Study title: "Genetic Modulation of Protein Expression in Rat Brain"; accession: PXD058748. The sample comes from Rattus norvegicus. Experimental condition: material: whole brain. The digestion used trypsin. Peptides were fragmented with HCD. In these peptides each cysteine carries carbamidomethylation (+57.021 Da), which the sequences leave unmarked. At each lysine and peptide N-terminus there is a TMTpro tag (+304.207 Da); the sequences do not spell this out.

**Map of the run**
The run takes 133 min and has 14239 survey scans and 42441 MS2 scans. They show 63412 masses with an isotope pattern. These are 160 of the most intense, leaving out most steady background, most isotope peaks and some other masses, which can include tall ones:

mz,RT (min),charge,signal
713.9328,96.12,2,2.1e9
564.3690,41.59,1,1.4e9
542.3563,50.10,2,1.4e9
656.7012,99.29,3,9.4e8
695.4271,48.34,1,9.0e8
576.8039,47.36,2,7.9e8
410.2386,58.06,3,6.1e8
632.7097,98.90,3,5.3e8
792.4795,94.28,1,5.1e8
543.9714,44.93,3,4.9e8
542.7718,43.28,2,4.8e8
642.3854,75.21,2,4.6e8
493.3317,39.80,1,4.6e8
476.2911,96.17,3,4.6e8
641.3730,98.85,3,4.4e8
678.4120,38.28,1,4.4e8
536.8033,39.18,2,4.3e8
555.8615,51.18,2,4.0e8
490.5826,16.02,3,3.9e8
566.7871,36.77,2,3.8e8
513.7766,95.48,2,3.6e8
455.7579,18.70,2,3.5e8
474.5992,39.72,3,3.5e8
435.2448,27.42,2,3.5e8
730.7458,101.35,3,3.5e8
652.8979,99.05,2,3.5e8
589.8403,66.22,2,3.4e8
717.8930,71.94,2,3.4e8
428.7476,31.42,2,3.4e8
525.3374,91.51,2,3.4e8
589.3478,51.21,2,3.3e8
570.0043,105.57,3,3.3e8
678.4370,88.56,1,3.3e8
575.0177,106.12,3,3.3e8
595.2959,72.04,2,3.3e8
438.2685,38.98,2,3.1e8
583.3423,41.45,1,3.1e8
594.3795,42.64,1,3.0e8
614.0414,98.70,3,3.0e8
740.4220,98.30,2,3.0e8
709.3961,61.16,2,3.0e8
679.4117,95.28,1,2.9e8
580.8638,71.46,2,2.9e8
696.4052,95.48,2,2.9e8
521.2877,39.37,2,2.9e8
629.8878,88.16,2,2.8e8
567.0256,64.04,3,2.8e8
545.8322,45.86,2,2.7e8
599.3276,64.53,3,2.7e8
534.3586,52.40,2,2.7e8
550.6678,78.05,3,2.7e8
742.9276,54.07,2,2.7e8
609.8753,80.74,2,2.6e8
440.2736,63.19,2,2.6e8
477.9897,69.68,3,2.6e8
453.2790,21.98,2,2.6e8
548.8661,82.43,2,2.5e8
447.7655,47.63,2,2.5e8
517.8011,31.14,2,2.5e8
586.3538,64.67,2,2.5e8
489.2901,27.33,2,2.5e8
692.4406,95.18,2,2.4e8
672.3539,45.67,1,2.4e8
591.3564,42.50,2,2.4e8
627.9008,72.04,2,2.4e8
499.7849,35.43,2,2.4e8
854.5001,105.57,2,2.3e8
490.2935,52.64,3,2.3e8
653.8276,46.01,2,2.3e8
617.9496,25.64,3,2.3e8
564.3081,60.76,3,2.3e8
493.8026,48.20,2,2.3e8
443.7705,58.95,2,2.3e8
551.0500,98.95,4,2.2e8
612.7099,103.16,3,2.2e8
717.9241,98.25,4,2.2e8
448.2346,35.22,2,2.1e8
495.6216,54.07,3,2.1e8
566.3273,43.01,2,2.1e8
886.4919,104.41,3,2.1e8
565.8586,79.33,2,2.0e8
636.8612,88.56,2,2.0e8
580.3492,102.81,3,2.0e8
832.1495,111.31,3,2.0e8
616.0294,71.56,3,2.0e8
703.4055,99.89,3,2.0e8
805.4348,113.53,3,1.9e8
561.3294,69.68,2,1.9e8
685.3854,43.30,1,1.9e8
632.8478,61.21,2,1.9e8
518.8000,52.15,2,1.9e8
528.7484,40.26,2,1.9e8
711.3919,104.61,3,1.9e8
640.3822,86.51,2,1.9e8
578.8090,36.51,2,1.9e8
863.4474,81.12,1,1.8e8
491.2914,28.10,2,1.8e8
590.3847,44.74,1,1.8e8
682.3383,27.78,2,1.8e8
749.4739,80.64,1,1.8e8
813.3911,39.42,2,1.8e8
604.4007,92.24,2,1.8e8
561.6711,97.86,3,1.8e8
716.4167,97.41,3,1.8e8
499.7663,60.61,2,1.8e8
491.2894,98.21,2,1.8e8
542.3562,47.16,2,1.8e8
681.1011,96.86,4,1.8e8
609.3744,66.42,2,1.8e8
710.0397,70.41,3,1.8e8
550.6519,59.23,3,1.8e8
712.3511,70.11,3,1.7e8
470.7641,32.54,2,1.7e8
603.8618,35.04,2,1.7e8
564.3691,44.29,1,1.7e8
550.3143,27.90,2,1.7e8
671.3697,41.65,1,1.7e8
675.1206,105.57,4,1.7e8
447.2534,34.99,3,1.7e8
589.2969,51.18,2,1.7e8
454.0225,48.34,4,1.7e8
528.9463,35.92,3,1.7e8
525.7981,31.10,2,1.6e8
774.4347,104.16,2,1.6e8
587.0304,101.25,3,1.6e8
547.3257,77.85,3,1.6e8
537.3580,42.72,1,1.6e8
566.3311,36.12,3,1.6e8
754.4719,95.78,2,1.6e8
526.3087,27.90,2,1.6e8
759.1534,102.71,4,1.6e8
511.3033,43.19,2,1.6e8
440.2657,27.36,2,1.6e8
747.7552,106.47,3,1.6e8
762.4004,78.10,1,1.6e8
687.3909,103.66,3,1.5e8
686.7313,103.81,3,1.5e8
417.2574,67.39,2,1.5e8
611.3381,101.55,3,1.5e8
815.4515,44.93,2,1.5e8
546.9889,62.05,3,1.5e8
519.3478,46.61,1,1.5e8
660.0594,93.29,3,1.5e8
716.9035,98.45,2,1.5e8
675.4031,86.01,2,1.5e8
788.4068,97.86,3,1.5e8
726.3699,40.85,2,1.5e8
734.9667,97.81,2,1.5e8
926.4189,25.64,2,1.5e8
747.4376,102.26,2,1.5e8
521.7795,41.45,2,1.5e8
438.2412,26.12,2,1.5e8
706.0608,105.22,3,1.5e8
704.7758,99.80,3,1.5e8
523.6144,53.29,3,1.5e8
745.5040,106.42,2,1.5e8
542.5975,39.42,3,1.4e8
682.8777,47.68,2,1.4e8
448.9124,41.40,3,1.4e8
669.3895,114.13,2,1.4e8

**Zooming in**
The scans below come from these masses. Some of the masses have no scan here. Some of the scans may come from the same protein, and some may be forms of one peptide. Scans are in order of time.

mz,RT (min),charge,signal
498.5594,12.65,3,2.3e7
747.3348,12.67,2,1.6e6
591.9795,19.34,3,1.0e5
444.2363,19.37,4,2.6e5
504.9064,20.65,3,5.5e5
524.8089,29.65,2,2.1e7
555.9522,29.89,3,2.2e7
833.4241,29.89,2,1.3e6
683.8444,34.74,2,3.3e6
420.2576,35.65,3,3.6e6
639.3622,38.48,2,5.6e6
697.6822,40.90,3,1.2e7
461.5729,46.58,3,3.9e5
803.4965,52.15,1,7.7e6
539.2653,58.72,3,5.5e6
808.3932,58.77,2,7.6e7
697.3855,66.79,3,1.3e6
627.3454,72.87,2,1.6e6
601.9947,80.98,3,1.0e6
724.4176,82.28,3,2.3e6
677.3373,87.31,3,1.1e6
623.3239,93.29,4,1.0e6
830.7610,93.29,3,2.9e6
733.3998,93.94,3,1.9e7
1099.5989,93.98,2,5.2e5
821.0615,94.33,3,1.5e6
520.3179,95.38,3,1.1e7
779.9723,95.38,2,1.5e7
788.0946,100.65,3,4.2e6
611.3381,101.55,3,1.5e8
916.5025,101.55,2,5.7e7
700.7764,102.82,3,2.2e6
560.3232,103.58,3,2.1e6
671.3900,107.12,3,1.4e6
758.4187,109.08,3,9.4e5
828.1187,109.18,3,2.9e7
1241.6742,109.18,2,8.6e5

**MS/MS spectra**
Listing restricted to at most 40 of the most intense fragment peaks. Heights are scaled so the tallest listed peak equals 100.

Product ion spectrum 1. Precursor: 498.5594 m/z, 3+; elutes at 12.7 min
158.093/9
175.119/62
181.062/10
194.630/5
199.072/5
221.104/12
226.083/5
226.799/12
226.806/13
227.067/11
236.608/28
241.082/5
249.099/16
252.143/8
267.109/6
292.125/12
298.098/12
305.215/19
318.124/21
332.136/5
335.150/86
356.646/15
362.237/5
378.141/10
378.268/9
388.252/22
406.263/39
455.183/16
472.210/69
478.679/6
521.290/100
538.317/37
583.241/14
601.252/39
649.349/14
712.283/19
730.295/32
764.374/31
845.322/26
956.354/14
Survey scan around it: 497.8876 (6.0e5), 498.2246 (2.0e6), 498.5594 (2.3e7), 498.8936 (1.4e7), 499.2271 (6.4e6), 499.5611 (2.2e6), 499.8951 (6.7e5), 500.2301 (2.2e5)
First choice: TDQDEEHCR, 0.99
Protein: Proteasomal ubiquitin receptor ADRM1 (Adrm1, Q9JMB5)
Matched peaks: 158.093 (y1-17), 175.119 (y1), 236.608 (y3(2+)), 249.099 (int(EH-18)), 267.109 (int(EH)), 292.125 (y4-18(2+)), 298.098 (int(HC)), 305.215 (intact tag), 318.124 (y2-17), 335.150 (y2), 356.646 (y5-18(2+)), 378.268 (a1), 406.263 (b1), 455.183 (y3-17), 472.210 (y3), 478.679 (y7-17(2+)), 521.290 (b2), 583.241 (y4-18), 601.252 (y4), 649.349 (b3), 712.283 (y5-18), 730.295 (y5), 764.374 (b4), 845.322 (y6), 956.354 (y7-17)

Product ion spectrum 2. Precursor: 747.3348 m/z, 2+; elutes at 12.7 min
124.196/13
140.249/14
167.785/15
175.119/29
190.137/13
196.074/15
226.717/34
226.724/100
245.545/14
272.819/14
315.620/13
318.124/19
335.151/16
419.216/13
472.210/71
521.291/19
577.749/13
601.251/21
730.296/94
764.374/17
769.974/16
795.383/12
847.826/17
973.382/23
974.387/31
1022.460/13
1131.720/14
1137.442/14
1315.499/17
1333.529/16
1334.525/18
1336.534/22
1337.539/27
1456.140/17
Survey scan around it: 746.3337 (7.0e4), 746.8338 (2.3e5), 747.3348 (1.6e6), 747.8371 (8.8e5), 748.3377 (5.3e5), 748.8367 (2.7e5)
The same neutral mass as scan 1, in a different charge state and at about the same time. The peaks in common include that scan's b2, b4, y1, y2, y3, y4 and y5.
First choice: TDQDEEHCR, 0.99
Protein: Proteasomal ubiquitin receptor ADRM1 (Adrm1, Q9JMB5)
Matched peaks: 175.119 (y1), 318.124 (y2-17), 335.151 (y2), 472.210 (y3), 521.291 (b2), 601.251 (y4), 730.296 (y5), 764.374 (b4), 973.382 (y7), 1022.460 (b6)

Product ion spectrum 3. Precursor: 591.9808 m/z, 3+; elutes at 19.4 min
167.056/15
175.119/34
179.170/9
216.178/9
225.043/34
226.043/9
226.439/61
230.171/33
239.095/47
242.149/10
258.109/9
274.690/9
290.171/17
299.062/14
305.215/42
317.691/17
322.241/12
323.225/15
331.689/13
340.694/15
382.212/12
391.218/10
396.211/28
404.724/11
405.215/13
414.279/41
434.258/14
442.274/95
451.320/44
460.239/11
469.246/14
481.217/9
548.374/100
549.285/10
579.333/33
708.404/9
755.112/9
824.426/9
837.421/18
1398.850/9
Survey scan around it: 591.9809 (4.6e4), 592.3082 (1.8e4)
First choice: HHTEQECPK, 0.99
Protein: TNF receptor-associated factor (Traf2, B5DFH7)
Matched peaks: 258.109 (int(EQ)), 274.690 (y2(2+)), 290.171 (b2(2+)), 305.215 (intact tag), 331.689 (b3-18(2+)), 340.694 (b3(2+)), 396.211 (b4-18(2+)), 405.215 (b4(2+)), 414.279 (a1), 442.274 (b1), 451.320 (y1), 460.239 (b5-18(2+)), 469.246 (b5(2+)), 548.374 (y2), 579.333 (b2), 708.404 (y3)

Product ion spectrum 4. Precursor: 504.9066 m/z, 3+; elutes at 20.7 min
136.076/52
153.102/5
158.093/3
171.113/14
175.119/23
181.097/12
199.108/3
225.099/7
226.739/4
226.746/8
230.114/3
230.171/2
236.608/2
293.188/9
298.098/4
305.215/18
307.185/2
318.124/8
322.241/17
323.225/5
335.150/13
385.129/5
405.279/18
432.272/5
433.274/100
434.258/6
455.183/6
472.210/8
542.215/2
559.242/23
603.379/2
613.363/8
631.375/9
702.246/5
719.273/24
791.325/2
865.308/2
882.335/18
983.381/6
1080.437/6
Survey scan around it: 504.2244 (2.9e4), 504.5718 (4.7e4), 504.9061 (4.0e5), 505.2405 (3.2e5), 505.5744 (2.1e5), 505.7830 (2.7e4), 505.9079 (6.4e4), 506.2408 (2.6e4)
First choice: QPTYCSHCR, 0.99
Protein: Protein kinase C epsilon type (Prkce, P09216) (or a close relative)
Matched peaks: 136.076 (immonium Y), 158.093 (y1-17), 171.113 (int(PT-28)), 175.119 (y1), 181.097 (int(PT-18)), 199.108 (int(PT)), 225.099 (int(SH)), 236.608 (y3(2+)), 298.098 (int(HC)), 305.215 (intact tag), 318.124 (y2-17), 335.150 (y2), 385.129 (int(CSH)), 405.279 (a1), 433.274 (b1), 455.183 (y3-17), 472.210 (y3), 542.215 (y4-17), 559.242 (y4), 603.379 (a3), 613.363 (b3-18), 631.375 (b3), 702.246 (y5-17), 719.273 (y5), 865.308 (y6-17), 882.335 (y6), 983.381 (y7), 1080.437 (y8)

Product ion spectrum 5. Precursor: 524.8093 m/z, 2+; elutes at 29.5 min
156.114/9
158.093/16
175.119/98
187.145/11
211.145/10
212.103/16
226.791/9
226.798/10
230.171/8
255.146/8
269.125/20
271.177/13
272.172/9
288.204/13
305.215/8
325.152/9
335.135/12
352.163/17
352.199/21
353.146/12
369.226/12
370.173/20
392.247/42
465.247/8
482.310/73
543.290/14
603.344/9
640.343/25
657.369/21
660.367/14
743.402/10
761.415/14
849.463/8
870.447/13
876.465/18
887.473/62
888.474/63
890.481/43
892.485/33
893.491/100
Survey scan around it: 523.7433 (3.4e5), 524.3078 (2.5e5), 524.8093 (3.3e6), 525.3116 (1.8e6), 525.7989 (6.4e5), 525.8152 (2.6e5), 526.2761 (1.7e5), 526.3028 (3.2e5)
First choice: SPNGTIR, 0.85
Protein: Isocitrate dehydrogenase [NADP] cytoplasmic (Idh1, P41562) (or a close relative)
Matched peaks: 158.093 (y1-17), 175.119 (y1), 269.125 (int(PNG)), 271.177 (y2-17), 288.204 (y2), 305.215 (intact tag), 370.173 (int(PNGT)), 392.247 (b1), 543.290 (y5-17), 603.344 (b3), 640.343 (y6-17), 657.369 (y6), 660.367 (b4), 743.402 (b5-18), 761.415 (b5)

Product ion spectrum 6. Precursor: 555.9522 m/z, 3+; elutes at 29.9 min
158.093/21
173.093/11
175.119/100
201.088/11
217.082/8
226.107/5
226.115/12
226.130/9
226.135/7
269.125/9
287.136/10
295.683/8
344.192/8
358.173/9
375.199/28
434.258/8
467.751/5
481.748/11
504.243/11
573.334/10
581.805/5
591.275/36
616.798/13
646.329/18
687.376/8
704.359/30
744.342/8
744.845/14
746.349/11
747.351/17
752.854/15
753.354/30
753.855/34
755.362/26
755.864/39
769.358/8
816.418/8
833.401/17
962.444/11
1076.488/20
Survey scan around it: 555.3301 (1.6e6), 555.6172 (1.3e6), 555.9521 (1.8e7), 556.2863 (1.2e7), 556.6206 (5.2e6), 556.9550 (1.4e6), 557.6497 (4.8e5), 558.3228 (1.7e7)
First choice: ERNEELSEAER, 0.99
Protein: Cytoglobin (Cygb, Q921A4)
Matched peaks: 158.093 (y1-17), 173.093 (int(EA-28)), 175.119 (y1), 201.088 (int(EA)), 217.082 (int(SE)), 287.136 (y2-17), 295.683 (b2(2+)), 344.192 (b3-17(2+)), 358.173 (y3-17), 375.199 (y3), 434.258 (b1), 481.748 (b5(2+)), 504.243 (y4), 573.334 (b2-17), 581.805 (b7(2+)), 591.275 (y5), 616.798 (y10(2+)), 646.329 (b8(2+)), 687.376 (b3-17), 704.359 (y6), 816.418 (b4-17), 833.401 (y7), 962.444 (y8), 1076.488 (y9)

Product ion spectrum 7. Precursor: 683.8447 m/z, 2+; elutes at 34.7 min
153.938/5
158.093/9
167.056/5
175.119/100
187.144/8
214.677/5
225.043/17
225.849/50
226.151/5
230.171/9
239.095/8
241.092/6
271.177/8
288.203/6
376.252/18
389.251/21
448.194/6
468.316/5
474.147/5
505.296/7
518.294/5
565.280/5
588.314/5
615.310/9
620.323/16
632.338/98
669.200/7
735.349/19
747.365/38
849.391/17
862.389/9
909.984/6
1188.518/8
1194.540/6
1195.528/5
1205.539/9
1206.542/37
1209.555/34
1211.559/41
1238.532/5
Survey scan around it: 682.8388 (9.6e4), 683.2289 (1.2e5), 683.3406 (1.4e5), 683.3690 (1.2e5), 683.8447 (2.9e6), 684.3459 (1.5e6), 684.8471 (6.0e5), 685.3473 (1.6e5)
First choice: AEDDNETLR, 0.99
Protein: Microtubule crosslinking factor 1 (Mtcl1, A0A8I6AVZ7)
Matched peaks: 158.093 (y1-17), 175.119 (y1), 271.177 (y2-17), 288.203 (y2), 376.252 (b1), 389.251 (y3), 474.147 (int(EDDN)), 505.296 (b2), 518.294 (y4), 615.310 (y5-17), 620.323 (b3), 632.338 (y5), 735.349 (b4), 747.365 (y6), 849.391 (b5), 862.389 (y7)

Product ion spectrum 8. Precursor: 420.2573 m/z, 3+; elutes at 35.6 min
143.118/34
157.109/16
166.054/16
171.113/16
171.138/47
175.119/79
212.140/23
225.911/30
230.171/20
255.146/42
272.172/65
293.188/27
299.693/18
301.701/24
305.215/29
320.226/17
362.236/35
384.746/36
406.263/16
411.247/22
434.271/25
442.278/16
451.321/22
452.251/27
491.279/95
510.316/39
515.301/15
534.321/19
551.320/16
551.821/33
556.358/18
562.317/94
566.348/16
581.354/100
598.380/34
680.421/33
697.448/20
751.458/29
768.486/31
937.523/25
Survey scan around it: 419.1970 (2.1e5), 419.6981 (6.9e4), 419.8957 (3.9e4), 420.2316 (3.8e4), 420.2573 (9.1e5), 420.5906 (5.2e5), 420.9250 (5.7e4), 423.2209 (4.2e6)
First choice: GEAVAVRPR, 0.99
Protein: Sortilin-related VPS10 domain containing receptor 2 (Sorcs2, D3ZW09)
Matched peaks: 143.118 (int(AV-28)), 157.109 (y1-18), 171.113 (int(AV)), 175.119 (y1), 255.146 (y2-17), 272.172 (y2), 299.693 (y5(2+)), 305.215 (intact tag), 362.236 (b1), 384.746 (y7(2+)), 411.247 (y3-17), 491.279 (b2), 510.316 (y4-17), 534.321 (a3), 562.317 (b3), 581.354 (y5-17), 598.380 (y5), 680.421 (y6-17), 697.448 (y6), 751.458 (y7-17), 768.486 (y7)

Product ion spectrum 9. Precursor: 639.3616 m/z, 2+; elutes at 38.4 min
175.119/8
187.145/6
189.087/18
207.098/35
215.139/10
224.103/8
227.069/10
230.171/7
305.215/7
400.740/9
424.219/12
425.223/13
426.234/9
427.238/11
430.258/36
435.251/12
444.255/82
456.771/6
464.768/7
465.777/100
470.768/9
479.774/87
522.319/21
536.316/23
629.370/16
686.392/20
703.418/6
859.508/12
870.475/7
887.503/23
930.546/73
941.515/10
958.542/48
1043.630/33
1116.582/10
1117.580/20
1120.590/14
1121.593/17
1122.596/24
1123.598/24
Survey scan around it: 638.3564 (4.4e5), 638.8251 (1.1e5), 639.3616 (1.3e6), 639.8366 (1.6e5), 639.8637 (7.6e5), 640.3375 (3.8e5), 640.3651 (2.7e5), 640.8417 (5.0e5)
First choice: RGGAGPSAITS, 0.80
Protein: Phospholipid scramblase 3 (Plscr3, Q6QBQ4), if the peptide is right
Matched peaks: 187.145 (int(IT-28)), 189.087 (y2-18), 207.098 (y2), 215.139 (int(IT)), 305.215 (intact tag), 400.740 (b6(2+)), 435.251 (b7-18(2+)), 444.255 (b7(2+)), 470.768 (b8-18(2+)), 479.774 (b8(2+)), 536.316 (b9(2+)), 629.370 (b4-17), 686.392 (b5-17), 703.418 (b5), 859.508 (a7), 870.475 (b7-17), 887.503 (b7), 930.546 (a8), 941.515 (b8-17), 958.542 (b8)

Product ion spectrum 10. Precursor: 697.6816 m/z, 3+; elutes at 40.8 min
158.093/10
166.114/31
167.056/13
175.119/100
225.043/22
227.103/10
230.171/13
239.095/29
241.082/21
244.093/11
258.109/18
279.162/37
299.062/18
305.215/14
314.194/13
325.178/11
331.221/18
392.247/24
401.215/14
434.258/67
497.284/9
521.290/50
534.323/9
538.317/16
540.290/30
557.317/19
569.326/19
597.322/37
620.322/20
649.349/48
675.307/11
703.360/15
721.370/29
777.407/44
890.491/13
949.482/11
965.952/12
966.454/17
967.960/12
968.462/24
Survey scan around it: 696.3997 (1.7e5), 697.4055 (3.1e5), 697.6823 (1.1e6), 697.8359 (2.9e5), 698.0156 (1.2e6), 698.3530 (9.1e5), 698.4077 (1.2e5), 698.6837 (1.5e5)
First choice: SEQQLQEEEEPERR, 0.99
Protein: RalA-binding protein 1 (Ralbp1, Q62796)
Matched peaks: 158.093 (y1-17), 166.114 (y2(2+)), 175.119 (y1), 227.103 (int(EP)), 258.109 (int(EQ)), 279.162 (y4(2+)), 305.215 (intact tag), 314.194 (y2-17), 331.221 (y2), 392.247 (b1), 521.290 (b2), 540.290 (y4-17), 557.317 (y4), 649.349 (b3), 777.407 (b4), 890.491 (b5)

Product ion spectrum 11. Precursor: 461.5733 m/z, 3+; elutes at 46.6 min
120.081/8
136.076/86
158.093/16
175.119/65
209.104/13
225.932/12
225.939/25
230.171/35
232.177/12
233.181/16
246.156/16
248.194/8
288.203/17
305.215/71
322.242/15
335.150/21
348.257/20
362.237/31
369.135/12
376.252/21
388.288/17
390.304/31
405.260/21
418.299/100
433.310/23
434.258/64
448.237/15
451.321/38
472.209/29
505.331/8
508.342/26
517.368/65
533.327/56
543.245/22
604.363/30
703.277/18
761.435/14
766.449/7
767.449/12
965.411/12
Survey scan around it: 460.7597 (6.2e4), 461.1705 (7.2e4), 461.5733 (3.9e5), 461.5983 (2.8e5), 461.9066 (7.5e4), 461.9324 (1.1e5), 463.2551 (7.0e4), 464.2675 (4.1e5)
First choice: LVYCAHCR, 0.99
Protein: Glypican-1 (Gpc1, P35053)
Matched peaks: 136.076 (immonium Y), 158.093 (y1-17), 175.119 (y1), 209.104 (int(AH)), 305.215 (intact tag), 335.150 (y2), 369.135 (int(CAH)), 390.304 (a1), 418.299 (b1), 472.209 (y3), 517.368 (b2), 543.245 (y4), 703.277 (y5), 965.411 (y7)

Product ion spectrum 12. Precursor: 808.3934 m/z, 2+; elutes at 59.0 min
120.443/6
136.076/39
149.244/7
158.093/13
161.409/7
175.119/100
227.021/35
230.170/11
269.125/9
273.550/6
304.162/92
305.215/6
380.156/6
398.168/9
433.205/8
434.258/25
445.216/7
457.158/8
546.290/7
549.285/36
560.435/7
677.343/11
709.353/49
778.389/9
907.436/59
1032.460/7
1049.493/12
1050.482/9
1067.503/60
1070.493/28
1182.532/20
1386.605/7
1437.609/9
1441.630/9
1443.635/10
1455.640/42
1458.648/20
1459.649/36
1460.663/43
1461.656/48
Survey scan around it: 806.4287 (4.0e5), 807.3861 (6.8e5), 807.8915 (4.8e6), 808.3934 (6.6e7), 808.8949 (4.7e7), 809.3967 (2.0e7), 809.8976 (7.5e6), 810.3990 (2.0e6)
First choice: EDQTEYLEER, 0.99
Protein: Heat shock protein HSP 90-alpha (Hsp90aa1, P82995) (or a close relative)
Matched peaks: 136.076 (immonium Y), 158.093 (y1-17), 175.119 (y1), 304.162 (y2), 305.215 (intact tag), 433.205 (y3), 434.258 (b1), 546.290 (y4), 549.285 (b2), 677.343 (b3), 709.353 (y5), 778.389 (b4), 907.436 (b5), 1049.493 (y8-18), 1050.482 (y8-17), 1067.503 (y8), 1070.493 (b6), 1182.532 (y9)

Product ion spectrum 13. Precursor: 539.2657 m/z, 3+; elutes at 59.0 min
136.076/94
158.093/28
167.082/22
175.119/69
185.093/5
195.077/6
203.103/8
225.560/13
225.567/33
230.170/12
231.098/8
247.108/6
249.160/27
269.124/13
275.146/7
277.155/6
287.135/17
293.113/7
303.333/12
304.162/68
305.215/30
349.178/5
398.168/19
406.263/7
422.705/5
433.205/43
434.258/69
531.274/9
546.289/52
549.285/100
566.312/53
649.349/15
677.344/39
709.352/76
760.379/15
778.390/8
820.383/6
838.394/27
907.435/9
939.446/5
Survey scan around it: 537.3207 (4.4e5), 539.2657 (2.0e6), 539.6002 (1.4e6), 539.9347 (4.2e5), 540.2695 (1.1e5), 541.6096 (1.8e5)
Same neutral mass as scan 12, at another charge and at about the same time. The peaks in common include that scan's b3, b4, b5, y1, y2, y3, y4 and y5.
First choice: EDQTEYLEER, 0.99
Protein: Heat shock protein HSP 90-alpha (Hsp90aa1, P82995) (or a close relative)
Matched peaks: 136.076 (immonium Y), 158.093 (y1-17), 175.119 (y1), 203.103 (int(TE-28)), 231.098 (int(TE)), 249.160 (int(YL-28)), 277.155 (int(YL)), 287.135 (y2-17), 293.113 (int(EY)), 304.162 (y2), 305.215 (intact tag), 406.263 (a1), 433.205 (y3), 434.258 (b1), 531.274 (b2-18), 546.289 (y4), 549.285 (b2), 649.349 (a3), 677.344 (b3), 709.352 (y5), 760.379 (b4-18), 778.390 (b4), 820.383 (y6-18), 838.394 (y6), 907.435 (b5), 939.446 (y7)

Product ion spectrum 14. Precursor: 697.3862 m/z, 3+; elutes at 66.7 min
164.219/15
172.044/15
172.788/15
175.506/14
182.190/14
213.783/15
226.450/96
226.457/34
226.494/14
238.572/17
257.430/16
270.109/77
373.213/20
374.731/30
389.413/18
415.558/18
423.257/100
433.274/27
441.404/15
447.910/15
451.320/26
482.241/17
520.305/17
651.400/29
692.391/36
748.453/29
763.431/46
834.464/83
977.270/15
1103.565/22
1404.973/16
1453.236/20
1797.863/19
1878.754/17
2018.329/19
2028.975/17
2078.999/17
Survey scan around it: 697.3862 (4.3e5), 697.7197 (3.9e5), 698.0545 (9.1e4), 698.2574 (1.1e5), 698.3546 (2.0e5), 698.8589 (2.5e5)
First choice: QSATAAPGDAAPPAEK, 0.99
Protein: Serine/threonine-protein phosphatase 1 regulatory subunit 10 (Ppp1r10, O55000)
Matched peaks: 270.109 (int(PGD)), 374.731 (y4(2+)), 423.257 (y5(2+)), 433.274 (b1), 451.320 (y1), 520.305 (b2), 651.400 (y3), 692.391 (b4), 748.453 (y4), 763.431 (b5), 834.464 (b6), 1103.565 (b9)

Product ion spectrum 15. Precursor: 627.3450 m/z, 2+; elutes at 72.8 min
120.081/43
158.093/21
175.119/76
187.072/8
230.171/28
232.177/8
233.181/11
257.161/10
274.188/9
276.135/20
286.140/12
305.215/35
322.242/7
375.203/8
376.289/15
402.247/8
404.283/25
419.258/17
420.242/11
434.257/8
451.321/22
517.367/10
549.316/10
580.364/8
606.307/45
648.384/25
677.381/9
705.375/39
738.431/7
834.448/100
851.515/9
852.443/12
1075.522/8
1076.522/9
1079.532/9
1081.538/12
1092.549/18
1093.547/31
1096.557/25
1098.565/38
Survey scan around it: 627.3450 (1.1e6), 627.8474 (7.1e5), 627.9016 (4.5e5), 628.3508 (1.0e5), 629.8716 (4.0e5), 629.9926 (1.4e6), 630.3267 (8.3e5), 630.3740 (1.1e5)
First choice: DGEVFQVR, 0.99
Protein: Neuralized-like protein 4 (Neurl4, D4A198)
Matched peaks: 120.081 (immonium F), 158.093 (y1-17), 175.119 (y1), 187.072 (int(GE)), 257.161 (y2-17), 274.188 (y2), 276.135 (int(FQ)), 286.140 (int(GEV)), 305.215 (intact tag), 375.203 (int(VFQ)), 402.247 (y3), 420.242 (b1), 549.316 (y4), 606.307 (b3), 648.384 (y5), 677.381 (a4), 705.375 (b4), 834.448 (y7), 852.443 (b5)

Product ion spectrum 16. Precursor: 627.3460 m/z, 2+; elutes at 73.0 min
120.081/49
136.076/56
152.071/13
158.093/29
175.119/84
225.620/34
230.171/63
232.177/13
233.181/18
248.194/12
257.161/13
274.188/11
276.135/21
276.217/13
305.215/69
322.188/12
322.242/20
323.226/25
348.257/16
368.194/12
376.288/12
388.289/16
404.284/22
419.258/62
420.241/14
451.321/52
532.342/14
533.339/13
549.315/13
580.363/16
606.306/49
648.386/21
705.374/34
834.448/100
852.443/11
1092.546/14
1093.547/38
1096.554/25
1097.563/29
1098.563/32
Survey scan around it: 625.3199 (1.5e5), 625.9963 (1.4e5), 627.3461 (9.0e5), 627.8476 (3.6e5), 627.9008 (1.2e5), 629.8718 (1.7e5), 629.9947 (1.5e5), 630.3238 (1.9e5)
The same precursor as scan 15 and at about the same time. Recurring here: scan 15's b3, b4, b5, y1, y2, y4, y5 and y7.
First choice: DGEVFQVR, 0.99
Protein: Neuralized-like protein 4 (Neurl4, D4A198)
Matched peaks: 120.081 (immonium F), 158.093 (y1-17), 175.119 (y1), 257.161 (y2-17), 274.188 (y2), 305.215 (intact tag), 420.241 (b1), 549.315 (y4), 606.306 (b3), 648.386 (y5), 705.374 (b4), 834.448 (y7), 852.443 (b5)

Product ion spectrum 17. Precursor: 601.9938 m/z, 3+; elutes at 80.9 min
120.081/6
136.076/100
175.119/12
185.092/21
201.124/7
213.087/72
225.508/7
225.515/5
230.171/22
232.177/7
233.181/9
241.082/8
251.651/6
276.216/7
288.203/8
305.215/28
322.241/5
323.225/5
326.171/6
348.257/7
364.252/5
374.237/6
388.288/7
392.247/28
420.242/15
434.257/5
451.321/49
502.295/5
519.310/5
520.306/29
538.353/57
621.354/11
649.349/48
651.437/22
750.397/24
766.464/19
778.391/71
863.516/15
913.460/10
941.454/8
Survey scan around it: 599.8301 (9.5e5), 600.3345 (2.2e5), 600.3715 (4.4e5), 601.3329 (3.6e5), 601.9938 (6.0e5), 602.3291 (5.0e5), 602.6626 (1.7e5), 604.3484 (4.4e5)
First choice: SQEEYPDLSK, 0.99
Protein: Creatine kinase M-type (Ckm, A6J8N1)
Matched peaks: 136.076 (immonium Y), 185.092 (int(PD-28)), 201.124 (int(LS)), 213.087 (int(PD)), 305.215 (intact tag), 326.171 (int(PDL)), 364.252 (a1), 392.247 (b1), 451.321 (y1), 502.295 (b2-18), 520.306 (b2), 538.353 (y2), 621.354 (a3), 649.349 (b3), 651.437 (y3), 750.397 (a4), 766.464 (y4), 778.391 (b4), 863.516 (y5), 913.460 (a5), 941.454 (b5)

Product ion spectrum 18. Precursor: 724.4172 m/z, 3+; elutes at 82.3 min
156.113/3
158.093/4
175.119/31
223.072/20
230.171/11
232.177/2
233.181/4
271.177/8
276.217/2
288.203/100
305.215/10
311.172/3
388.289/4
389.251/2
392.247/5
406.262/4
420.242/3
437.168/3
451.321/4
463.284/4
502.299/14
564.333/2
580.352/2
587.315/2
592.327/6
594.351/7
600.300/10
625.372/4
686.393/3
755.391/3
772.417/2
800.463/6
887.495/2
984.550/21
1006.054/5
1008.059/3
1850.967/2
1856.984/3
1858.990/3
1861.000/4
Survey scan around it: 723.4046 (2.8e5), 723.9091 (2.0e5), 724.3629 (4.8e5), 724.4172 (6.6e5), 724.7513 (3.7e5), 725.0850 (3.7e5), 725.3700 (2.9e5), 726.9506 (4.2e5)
First choice: TGEYKPSPVNTLTR, 0.99
Protein: Protocadherin 7 (Pcdh7, A0A8I6AB03)
Matched peaks: 158.093 (y1-17), 175.119 (y1), 305.215 (intact tag), 311.172 (int(PVN)), 389.251 (y3), 406.262 (b1), 463.284 (b2), 564.333 (a3), 587.315 (y5-17), 592.327 (b3), 594.351 (b5(2+)), 686.393 (b7(2+)), 755.391 (b4), 800.463 (y7), 887.495 (y8), 984.550 (y9)

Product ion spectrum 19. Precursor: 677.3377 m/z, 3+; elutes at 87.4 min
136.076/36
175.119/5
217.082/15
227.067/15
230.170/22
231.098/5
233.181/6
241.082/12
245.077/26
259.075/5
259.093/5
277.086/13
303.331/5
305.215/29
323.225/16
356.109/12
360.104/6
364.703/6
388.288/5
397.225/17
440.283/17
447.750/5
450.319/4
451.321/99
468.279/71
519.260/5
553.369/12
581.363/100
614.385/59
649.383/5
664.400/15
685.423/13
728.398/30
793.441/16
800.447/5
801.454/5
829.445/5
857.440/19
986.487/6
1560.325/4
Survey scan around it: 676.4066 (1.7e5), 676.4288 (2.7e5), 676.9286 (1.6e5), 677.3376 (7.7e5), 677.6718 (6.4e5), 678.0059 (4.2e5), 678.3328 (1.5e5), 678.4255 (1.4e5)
First choice: YLM[+15.9949]EEDEDAYK, 0.99
Protein: Large ribosomal subunit protein uL18 (Rpl5, P09895)
Matched peaks: 136.076 (immonium Y), 217.082 (int(ED-28)), 227.067 (int(ED-18)), 231.098 (int(EE-28)), 241.082 (int(EE-18)), 245.077 (int(ED)), 259.075 (int(M[+15.9949]E-18)), 259.093 (int(EE)), 277.086 (int(M[+15.9949]E)), 305.215 (intact tag), 360.104 (int(DED)), 440.283 (a1), 451.321 (y1), 468.279 (b1), 553.369 (a2), 581.363 (b2), 614.385 (y2), 664.400 (b3-64), 685.423 (y3), 728.398 (b3), 793.441 (b4-64), 800.447 (y4), 801.454 (y4 isotope), 829.445 (a4), 857.440 (b4), 986.487 (b5)

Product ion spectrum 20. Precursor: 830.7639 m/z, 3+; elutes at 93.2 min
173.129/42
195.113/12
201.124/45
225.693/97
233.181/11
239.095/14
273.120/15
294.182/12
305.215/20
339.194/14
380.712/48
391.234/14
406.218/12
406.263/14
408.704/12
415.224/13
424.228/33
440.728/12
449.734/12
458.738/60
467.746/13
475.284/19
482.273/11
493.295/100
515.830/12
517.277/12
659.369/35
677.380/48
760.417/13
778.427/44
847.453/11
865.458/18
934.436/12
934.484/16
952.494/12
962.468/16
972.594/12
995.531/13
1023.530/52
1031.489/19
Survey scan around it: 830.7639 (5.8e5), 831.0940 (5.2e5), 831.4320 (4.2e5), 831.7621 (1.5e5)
First choice: TSPSTSSAVTPPPVGNQSGQSIS, 0.90
Protein: Isoform XA of Plasma membrane calcium-transporting ATPase 4 (Atp2b4, Q64542-2)
Matched peaks: 195.113 (int(PP)), 201.124 (y2-18), 273.120 (int(QSG)), 294.182 (int(PPV)), 305.215 (intact tag), 391.234 (int(PPPV)), 406.263 (b1), 475.284 (b2-18), 493.295 (b2), 659.369 (b4-18), 677.380 (b4), 760.417 (b5-18), 778.427 (b5), 847.453 (b6-18), 865.458 (b6), 934.484 (b7-18), 952.494 (b7), 995.531 (a8), 1023.530 (b8)

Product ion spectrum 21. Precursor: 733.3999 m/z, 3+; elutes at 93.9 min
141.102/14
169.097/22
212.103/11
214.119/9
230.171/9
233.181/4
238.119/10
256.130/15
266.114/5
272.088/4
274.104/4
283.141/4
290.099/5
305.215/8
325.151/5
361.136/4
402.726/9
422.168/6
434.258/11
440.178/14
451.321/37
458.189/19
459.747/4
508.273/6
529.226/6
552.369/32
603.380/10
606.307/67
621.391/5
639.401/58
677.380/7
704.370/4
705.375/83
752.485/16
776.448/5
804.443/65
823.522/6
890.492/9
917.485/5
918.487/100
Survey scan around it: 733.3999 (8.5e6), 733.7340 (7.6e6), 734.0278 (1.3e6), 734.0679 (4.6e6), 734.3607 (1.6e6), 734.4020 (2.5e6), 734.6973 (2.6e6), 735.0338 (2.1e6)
First choice: EGDVVNPASSDALSTK, 0.99
Protein: WD repeat-containing protein 44 (Wdr44, Q9R037)
Matched peaks: 141.102 (int(PA-28)), 169.097 (int(PA)), 212.103 (int(NP)), 214.119 (int(VN)), 238.119 (int(PAS-18)), 256.130 (int(PAS)), 272.088 (int(SSD-18)), 274.104 (int(SDA)), 283.141 (int(NPA)), 290.099 (int(SSD)), 305.215 (intact tag), 361.136 (int(ASSD)), 434.258 (b1), 451.321 (y1), 458.189 (int(PASSD)), 529.226 (int(PASSDA)), 552.369 (y2), 606.307 (b3), 621.391 (y3-18), 639.401 (y3), 677.380 (a4), 705.375 (b4), 752.485 (y4), 776.448 (a5), 804.443 (b5), 823.522 (y5), 890.492 (a6), 918.487 (b6)

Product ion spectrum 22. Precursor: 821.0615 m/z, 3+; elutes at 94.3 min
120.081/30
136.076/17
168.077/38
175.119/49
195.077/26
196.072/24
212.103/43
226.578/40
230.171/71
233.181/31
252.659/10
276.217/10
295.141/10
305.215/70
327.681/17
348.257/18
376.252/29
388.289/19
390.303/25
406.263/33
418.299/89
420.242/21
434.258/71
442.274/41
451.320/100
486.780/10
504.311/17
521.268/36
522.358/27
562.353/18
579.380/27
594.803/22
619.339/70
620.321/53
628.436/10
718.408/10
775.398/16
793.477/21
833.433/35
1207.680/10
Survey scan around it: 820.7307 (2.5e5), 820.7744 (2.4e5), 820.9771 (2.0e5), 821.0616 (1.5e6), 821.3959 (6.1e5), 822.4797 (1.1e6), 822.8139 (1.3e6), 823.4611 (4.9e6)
First choice: AQDVDATNPNYEIM[+15.9949]CMIR, 0.65; AQDVDATNPNYEIMCM[+15.9949]IR, 0.25
Protein: Kinesin-like protein KIF2A (Kif2a, Q9WV63)
Matched peaks (top candidate): 136.076 (immonium Y), 175.119 (y1), 305.215 (intact tag), 348.257 (a1), 376.252 (b1), 504.311 (b2), 619.339 (b3), 718.408 (b4), 775.398 (y6-64), 833.433 (b5)

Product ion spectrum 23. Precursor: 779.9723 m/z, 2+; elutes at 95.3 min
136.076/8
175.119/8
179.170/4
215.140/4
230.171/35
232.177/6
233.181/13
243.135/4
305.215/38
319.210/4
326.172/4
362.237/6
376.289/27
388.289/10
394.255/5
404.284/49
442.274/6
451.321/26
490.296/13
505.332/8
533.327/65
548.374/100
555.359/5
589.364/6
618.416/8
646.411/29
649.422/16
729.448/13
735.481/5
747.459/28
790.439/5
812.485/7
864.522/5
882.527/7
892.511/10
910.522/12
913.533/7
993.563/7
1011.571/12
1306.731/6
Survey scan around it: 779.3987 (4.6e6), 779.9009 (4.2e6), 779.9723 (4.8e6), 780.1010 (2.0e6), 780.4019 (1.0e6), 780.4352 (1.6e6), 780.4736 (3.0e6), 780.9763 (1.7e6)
First choice: VEITYTPK, 0.99
Protein: Isocitrate dehydrogenase [NADP] cytoplasmic (Idh1, P41562)
Matched peaks: 136.076 (immonium Y), 215.140 (int(IT)), 243.135 (int(EI)), 305.215 (intact tag), 376.289 (a1), 404.284 (b1), 451.321 (y1), 505.332 (a2), 533.327 (b2), 548.374 (y2), 618.416 (a3), 646.411 (b3), 649.422 (y3), 729.448 (b4-18), 747.459 (b4), 812.485 (y4), 882.527 (a5), 892.511 (b5-18), 910.522 (b5), 913.533 (y5), 993.563 (b6-18), 1011.571 (b6)

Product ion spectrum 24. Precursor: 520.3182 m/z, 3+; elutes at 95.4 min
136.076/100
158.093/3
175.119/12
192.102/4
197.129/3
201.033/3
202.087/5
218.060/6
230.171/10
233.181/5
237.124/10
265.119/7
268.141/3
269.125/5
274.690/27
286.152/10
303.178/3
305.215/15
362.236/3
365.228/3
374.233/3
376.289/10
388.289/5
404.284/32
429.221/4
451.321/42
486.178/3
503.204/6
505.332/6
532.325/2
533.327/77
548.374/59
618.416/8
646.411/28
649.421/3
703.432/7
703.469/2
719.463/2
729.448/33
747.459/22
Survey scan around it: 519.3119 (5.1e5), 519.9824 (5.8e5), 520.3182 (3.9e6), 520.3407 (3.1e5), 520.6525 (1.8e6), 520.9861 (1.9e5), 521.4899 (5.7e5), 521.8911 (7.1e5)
Same neutral mass as scan 23, at another charge and at about the same time. Recurring here: that scan's b1, b2, b3, b4, y1, y2 and y3.
First choice: VEITYTPK, 0.99
Protein: Isocitrate dehydrogenase [NADP] cytoplasmic (Idh1, P41562)
Matched peaks: 136.076 (immonium Y), 237.124 (int(TY-28)), 265.119 (int(TY)), 274.690 (y2(2+)), 305.215 (intact tag), 376.289 (a1), 404.284 (b1), 451.321 (y1), 505.332 (a2), 533.327 (b2), 548.374 (y2), 618.416 (a3), 646.411 (b3), 649.421 (y3), 719.463 (a4), 729.448 (b4-18), 747.459 (b4)

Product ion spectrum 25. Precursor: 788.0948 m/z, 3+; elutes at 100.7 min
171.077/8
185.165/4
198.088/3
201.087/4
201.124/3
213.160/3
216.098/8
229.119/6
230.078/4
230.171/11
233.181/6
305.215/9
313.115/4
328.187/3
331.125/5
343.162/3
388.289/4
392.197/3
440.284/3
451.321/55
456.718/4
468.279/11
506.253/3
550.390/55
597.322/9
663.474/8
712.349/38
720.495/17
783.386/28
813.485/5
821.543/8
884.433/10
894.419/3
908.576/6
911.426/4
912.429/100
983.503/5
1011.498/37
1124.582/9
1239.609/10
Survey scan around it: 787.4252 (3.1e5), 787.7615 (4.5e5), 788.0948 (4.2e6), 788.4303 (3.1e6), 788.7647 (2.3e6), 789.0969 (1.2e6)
First choice: YEDAEVLDNTSTGIVK, 0.99
Protein: WD repeat-containing protein 44 (Wdr44, Q9R037)
Matched peaks: 185.165 (int(VL-28)), 198.088 (int(NT-18)), 201.087 (int(AE)), 201.124 (int(EV-28)), 213.160 (int(VL)), 216.098 (int(NT)), 229.119 (int(EV)), 230.078 (int(DN)), 305.215 (intact tag), 313.115 (int(DNT-18)), 328.187 (int(VLD)), 331.125 (int(DNT)), 343.162 (int(LDN)), 440.284 (a1), 451.321 (y1), 468.279 (b1), 550.390 (y2), 597.322 (b2), 663.474 (y3), 712.349 (b3), 720.495 (y4), 783.386 (b4), 821.543 (y5), 884.433 (a5), 894.419 (b5-18), 908.576 (y6), 912.429 (b5), 983.503 (a6), 1011.498 (b6), 1124.582 (b7), 1239.609 (b8)

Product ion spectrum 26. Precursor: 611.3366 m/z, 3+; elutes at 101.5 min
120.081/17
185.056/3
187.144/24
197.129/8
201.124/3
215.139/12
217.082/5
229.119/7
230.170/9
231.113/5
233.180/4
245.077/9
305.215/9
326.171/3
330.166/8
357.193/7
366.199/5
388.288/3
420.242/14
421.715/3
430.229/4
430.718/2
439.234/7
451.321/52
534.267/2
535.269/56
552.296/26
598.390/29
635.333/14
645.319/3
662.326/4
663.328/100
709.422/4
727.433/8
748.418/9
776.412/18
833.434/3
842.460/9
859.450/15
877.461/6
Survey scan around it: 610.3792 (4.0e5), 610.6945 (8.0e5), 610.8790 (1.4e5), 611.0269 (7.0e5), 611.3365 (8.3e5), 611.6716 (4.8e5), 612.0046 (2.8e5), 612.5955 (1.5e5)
First choice: DDQITLDEFK, 0.99
Protein: Visinin-like protein 1 (Vsnl1, P62762)
Matched peaks: 120.081 (immonium F), 187.144 (int(IT-28)), 197.129 (int(IT-18)), 201.124 (int(LD-28)), 215.139 (int(IT)), 217.082 (int(DE-28)), 229.119 (int(LD)), 245.077 (int(DE)), 305.215 (intact tag), 330.166 (int(TLD)), 420.242 (b1), 451.321 (y1), 535.269 (b2), 598.390 (y2), 635.333 (a3), 645.319 (b3-18), 663.328 (b3), 709.422 (y3-18), 727.433 (y3), 748.418 (a4), 776.412 (b4), 842.460 (y4), 859.450 (b5-18), 877.461 (b5)

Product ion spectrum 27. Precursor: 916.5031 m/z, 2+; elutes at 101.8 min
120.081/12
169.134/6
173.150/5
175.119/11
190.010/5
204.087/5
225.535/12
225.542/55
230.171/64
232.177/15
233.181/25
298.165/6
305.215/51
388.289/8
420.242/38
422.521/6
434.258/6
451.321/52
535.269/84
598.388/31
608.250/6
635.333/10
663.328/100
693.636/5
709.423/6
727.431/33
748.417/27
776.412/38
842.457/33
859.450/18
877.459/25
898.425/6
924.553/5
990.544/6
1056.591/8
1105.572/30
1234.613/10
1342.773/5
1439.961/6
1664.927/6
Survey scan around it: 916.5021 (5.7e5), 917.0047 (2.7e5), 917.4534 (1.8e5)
Same neutral mass as scan 26, in a different charge state and at about the same time. Shared peaks include that scan's b2, b3, b4, b5, y1, y2, y3 and y4.
First choice: DDQITLDEFK, 0.99
Protein: Visinin-like protein 1 (Vsnl1, P62762)
Matched peaks: 120.081 (immonium F), 305.215 (intact tag), 420.242 (b1), 451.321 (y1), 535.269 (b2), 598.388 (y2), 635.333 (a3), 663.328 (b3), 709.423 (y3-18), 727.431 (y3), 748.417 (a4), 776.412 (b4), 842.457 (y4), 859.450 (b5-18), 877.459 (b5), 990.544 (b6), 1056.591 (y6), 1105.572 (b7), 1234.613 (b8)

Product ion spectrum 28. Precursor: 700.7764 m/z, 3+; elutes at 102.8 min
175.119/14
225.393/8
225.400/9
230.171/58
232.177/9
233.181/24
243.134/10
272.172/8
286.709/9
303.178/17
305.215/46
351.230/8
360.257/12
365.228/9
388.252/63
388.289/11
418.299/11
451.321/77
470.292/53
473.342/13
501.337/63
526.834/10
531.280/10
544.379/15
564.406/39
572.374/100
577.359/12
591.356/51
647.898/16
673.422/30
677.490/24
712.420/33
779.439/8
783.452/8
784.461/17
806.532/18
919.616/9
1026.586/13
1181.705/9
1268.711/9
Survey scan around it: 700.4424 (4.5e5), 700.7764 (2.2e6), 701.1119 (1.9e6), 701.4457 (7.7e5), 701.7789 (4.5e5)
First choice: KSDLEIELLK, 0.99
Protein: Protein FAM107B (Fam107b, Q5U4F3)
Matched peaks: 243.134 (int(LE)), 305.215 (intact tag), 451.321 (y1), 470.292 (b3(2+)), 526.834 (b4(2+)), 564.406 (y2), 572.374 (y7-18(2+)), 591.356 (b5(2+)), 647.898 (b6(2+)), 677.490 (y3), 712.420 (b7(2+)), 806.532 (y4), 919.616 (y5), 1181.705 (b5)

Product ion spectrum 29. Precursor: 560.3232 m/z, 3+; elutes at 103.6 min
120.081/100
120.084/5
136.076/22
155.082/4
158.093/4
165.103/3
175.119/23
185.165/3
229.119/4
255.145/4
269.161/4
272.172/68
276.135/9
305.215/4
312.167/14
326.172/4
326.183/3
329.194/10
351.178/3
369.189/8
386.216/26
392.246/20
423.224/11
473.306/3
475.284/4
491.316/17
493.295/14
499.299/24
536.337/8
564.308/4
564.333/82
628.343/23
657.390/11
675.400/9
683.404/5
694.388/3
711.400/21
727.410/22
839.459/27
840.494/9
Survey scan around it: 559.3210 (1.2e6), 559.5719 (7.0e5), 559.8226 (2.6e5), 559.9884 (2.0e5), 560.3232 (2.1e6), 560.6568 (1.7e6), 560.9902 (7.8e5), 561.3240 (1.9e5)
First choice: STAFQLVELGPGR, 0.99
Protein: Protein arginine methyltransferase NDUFAF7, mitochondrial (Ndufaf7, Q5XI79)
Matched peaks: 120.081 (immonium F), 155.082 (int(GP)), 158.093 (y1-17), 165.103 (y3(2+)), 175.119 (y1), 229.119 (int(VE)), 276.135 (int(FQ)), 305.215 (intact tag), 312.167 (y3-17), 329.194 (y3), 369.189 (y4-17), 386.216 (y4), 392.246 (b1), 475.284 (b2-18), 493.295 (b2), 499.299 (y5), 536.337 (a3), 564.333 (b3), 628.343 (y6), 683.404 (a4), 711.400 (b4), 727.410 (y7), 839.459 (b5), 840.494 (y8)

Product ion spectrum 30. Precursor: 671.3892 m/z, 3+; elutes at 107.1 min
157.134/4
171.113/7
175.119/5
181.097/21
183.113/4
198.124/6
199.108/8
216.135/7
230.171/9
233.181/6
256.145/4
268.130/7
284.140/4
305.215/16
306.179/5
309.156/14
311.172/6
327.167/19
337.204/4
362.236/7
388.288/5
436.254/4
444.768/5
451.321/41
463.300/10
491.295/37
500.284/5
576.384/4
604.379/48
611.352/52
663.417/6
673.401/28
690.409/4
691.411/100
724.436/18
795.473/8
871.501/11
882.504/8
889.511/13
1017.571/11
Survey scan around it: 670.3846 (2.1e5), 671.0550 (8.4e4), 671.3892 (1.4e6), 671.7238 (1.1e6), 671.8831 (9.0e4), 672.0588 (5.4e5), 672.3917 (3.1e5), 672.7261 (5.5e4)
First choice: WLSPTQLSALCK, 0.99
Protein: E3 ubiquitin-protein ligase RNF14 (Rnf14, A6J3G1)
Matched peaks: 171.113 (int(PT-28)), 181.097 (int(PT-18)), 199.108 (int(PT)), 305.215 (intact tag), 306.179 (y2(2+)), 309.156 (int(PTQ-18)), 327.167 (int(PTQ)), 451.321 (y1), 463.300 (a1), 491.295 (b1), 576.384 (a2), 604.379 (b2), 611.352 (y2), 663.417 (a3), 673.401 (b3-18), 691.411 (b3), 724.436 (y3), 795.473 (y4), 871.501 (b5-18), 882.504 (y5), 889.511 (b5), 1017.571 (b6)

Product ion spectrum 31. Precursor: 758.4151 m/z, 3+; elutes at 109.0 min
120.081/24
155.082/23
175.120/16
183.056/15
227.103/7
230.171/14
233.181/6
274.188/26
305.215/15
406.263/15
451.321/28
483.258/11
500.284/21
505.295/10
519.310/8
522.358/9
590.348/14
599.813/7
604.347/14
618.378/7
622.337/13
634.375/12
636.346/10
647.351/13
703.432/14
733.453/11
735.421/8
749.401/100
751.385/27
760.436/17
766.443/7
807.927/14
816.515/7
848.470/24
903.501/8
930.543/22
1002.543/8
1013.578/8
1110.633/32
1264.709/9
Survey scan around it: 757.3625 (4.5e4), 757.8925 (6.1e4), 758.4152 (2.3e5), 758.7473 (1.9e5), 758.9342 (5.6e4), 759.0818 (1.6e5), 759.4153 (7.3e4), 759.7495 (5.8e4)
First choice: TLDDVPGPPM[+15.9949]GILFPEVR, 0.99
Protein: Sidekick cell adhesion molecule 2 (Sdk2, A0A0G2K999)
Matched peaks: 120.081 (immonium F), 155.082 (int(PG)), 175.120 (y1), 227.103 (int(PE)), 274.188 (y2), 305.215 (intact tag), 406.263 (b1), 483.258 (y4-17), 500.284 (y4), 604.347 (y11-64(2+)), 634.375 (b3), 636.346 (y11(2+)), 647.351 (y5), 749.401 (b4), 760.436 (y6), 848.470 (b5), 930.543 (y8), 1002.543 (b7), 1013.578 (y9-64), 1110.633 (y10-64), 1264.709 (y12-64)

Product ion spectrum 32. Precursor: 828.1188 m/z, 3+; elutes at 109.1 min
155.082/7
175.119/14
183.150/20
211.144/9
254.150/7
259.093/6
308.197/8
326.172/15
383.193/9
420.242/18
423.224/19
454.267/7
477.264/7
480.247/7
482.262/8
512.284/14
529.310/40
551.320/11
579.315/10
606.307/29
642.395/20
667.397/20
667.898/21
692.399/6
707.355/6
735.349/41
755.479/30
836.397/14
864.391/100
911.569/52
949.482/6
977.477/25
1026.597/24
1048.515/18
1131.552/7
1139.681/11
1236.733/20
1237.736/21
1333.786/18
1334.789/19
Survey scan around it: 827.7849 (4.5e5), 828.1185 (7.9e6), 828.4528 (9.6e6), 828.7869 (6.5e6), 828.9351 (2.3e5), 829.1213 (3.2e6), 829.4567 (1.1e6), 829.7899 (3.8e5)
First choice: DGEEELATPPLDGVILPGVTR, 0.99
Protein: Branched-chain-amino-acid aminotransferase, cytosolic (Bcat1, P54690)
Matched peaks: 155.082 (int(PG)), 175.119 (y1), 183.150 (int(PL-28)), 211.144 (int(PL)), 254.150 (int(PGV)), 259.093 (int(EE)), 308.197 (int(PPL)), 326.172 (int(PLD)), 383.193 (int(PLDG)), 420.242 (b1), 423.224 (int(PPLD)), 477.264 (b2), 480.247 (int(PPLDG)), 482.262 (int(PLDGV)), 512.284 (y5-17), 529.310 (y5), 579.315 (int(PPLDGV)), 606.307 (b3), 642.395 (y6), 667.397 (y13(2+)), 667.898 (y13(2+) isotope), 707.355 (a4), 735.349 (b4), 755.479 (y7), 836.397 (a5), 864.391 (b5), 911.569 (y9), 949.482 (a6), 977.477 (b6), 1026.597 (y10), 1048.515 (b7), 1131.552 (b8-18), 1139.681 (y11), 1236.733 (y12), 1237.736 (y12 isotope), 1333.786 (y13), 1334.789 (y13 isotope)

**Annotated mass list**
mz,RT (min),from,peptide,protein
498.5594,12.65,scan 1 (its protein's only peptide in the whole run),TDQDEEHCR,Adrm1 (rests on one peptide)
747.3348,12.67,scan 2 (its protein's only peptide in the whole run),TDQDEEHCR,Adrm1 (rests on one peptide)
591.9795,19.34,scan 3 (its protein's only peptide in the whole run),HHTEQECPK,Traf2 (rests on one peptide)
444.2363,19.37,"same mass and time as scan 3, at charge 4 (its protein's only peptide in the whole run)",HHTEQECPK,Traf2 (rests on one peptide)
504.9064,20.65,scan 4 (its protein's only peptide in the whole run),QPTYCSHCR,Prkce (or a close relative) (rests on one peptide)
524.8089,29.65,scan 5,SPNGTIR,Idh1 (or a close relative)
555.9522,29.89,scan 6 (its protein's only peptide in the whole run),ERNEELSEAER,Cygb (rests on one peptide)
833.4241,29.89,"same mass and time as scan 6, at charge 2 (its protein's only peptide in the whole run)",ERNEELSEAER,Cygb (rests on one peptide)
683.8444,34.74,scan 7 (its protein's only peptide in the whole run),AEDDNETLR,Mtcl1 (rests on one peptide)
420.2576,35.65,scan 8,GEAVAVRPR,Sorcs2
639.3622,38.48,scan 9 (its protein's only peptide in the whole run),RGGAGPSAITS (uncertain),"Plscr3, if the peptide is right (rests on one peptide)"
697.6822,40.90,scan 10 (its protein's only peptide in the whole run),SEQQLQEEEEPERR,Ralbp1 (rests on one peptide)
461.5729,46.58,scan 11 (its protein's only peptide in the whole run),LVYCAHCR,Gpc1 (rests on one peptide)
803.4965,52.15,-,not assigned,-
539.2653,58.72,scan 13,EDQTEYLEER,Hsp90aa1 (or a close relative)
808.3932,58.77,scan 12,EDQTEYLEER,Hsp90aa1 (or a close relative)
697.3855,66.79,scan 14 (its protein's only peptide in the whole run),QSATAAPGDAAPPAEK,Ppp1r10 (rests on one peptide)
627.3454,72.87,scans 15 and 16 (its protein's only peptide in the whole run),DGEVFQVR,Neurl4 (rests on one peptide)
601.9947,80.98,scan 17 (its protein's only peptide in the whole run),SQEEYPDLSK,Ckm (rests on one peptide)
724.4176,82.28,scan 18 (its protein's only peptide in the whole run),TGEYKPSPVNTLTR,Pcdh7 (rests on one peptide)
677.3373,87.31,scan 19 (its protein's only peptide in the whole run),YLM[+15.9949]EEDEDAYK,Rpl5 (rests on one peptide)
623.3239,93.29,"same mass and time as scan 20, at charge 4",TSPSTSSAVTPPPVGNQSGQSIS,Atp2b4
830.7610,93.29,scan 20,TSPSTSSAVTPPPVGNQSGQSIS,Atp2b4
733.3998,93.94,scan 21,EGDVVNPASSDALSTK,Wdr44
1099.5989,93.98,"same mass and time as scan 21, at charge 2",EGDVVNPASSDALSTK,Wdr44
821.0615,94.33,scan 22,AQDVDATNPNYEIM[+15.9949]CMIR (site uncertain),Kif2a
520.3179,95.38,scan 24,VEITYTPK,Idh1
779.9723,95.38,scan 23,VEITYTPK,Idh1
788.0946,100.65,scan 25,YEDAEVLDNTSTGIVK,Wdr44
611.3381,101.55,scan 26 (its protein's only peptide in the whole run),DDQITLDEFK,Vsnl1 (rests on one peptide)
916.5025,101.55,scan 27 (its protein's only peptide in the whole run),DDQITLDEFK,Vsnl1 (rests on one peptide)
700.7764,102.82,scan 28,KSDLEIELLK,Fam107b
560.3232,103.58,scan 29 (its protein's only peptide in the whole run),STAFQLVELGPGR,Ndufaf7 (rests on one peptide)
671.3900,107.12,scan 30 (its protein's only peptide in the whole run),WLSPTQLSALCK,Rnf14 (rests on one peptide)
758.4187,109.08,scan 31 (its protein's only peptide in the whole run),TLDDVPGPPM[+15.9949]GILFPEVR,Sdk2 (rests on one peptide)
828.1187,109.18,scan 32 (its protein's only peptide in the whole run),DGEEELATPPLDGVILPGVTR,Bcat1 (rests on one peptide)
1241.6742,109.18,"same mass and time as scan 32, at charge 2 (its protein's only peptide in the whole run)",DGEEELATPPLDGVILPGVTR,Bcat1 (rests on one peptide)

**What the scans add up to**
- Scans 5, 23 and 24: 2 peptides of Isocitrate dehydrogenase [NADP] cytoplasmic (Idh1, P41562). These scans cover residues 94-100 and 152-159 of its 414 residues. 1 of the peptides could also come from a close relative.
- Scans 21 and 25: 2 peptides of WD repeat-containing protein 44 (Wdr44, Q9R037). These scans cover residues 178-193 and 866-881 of its 908 residues.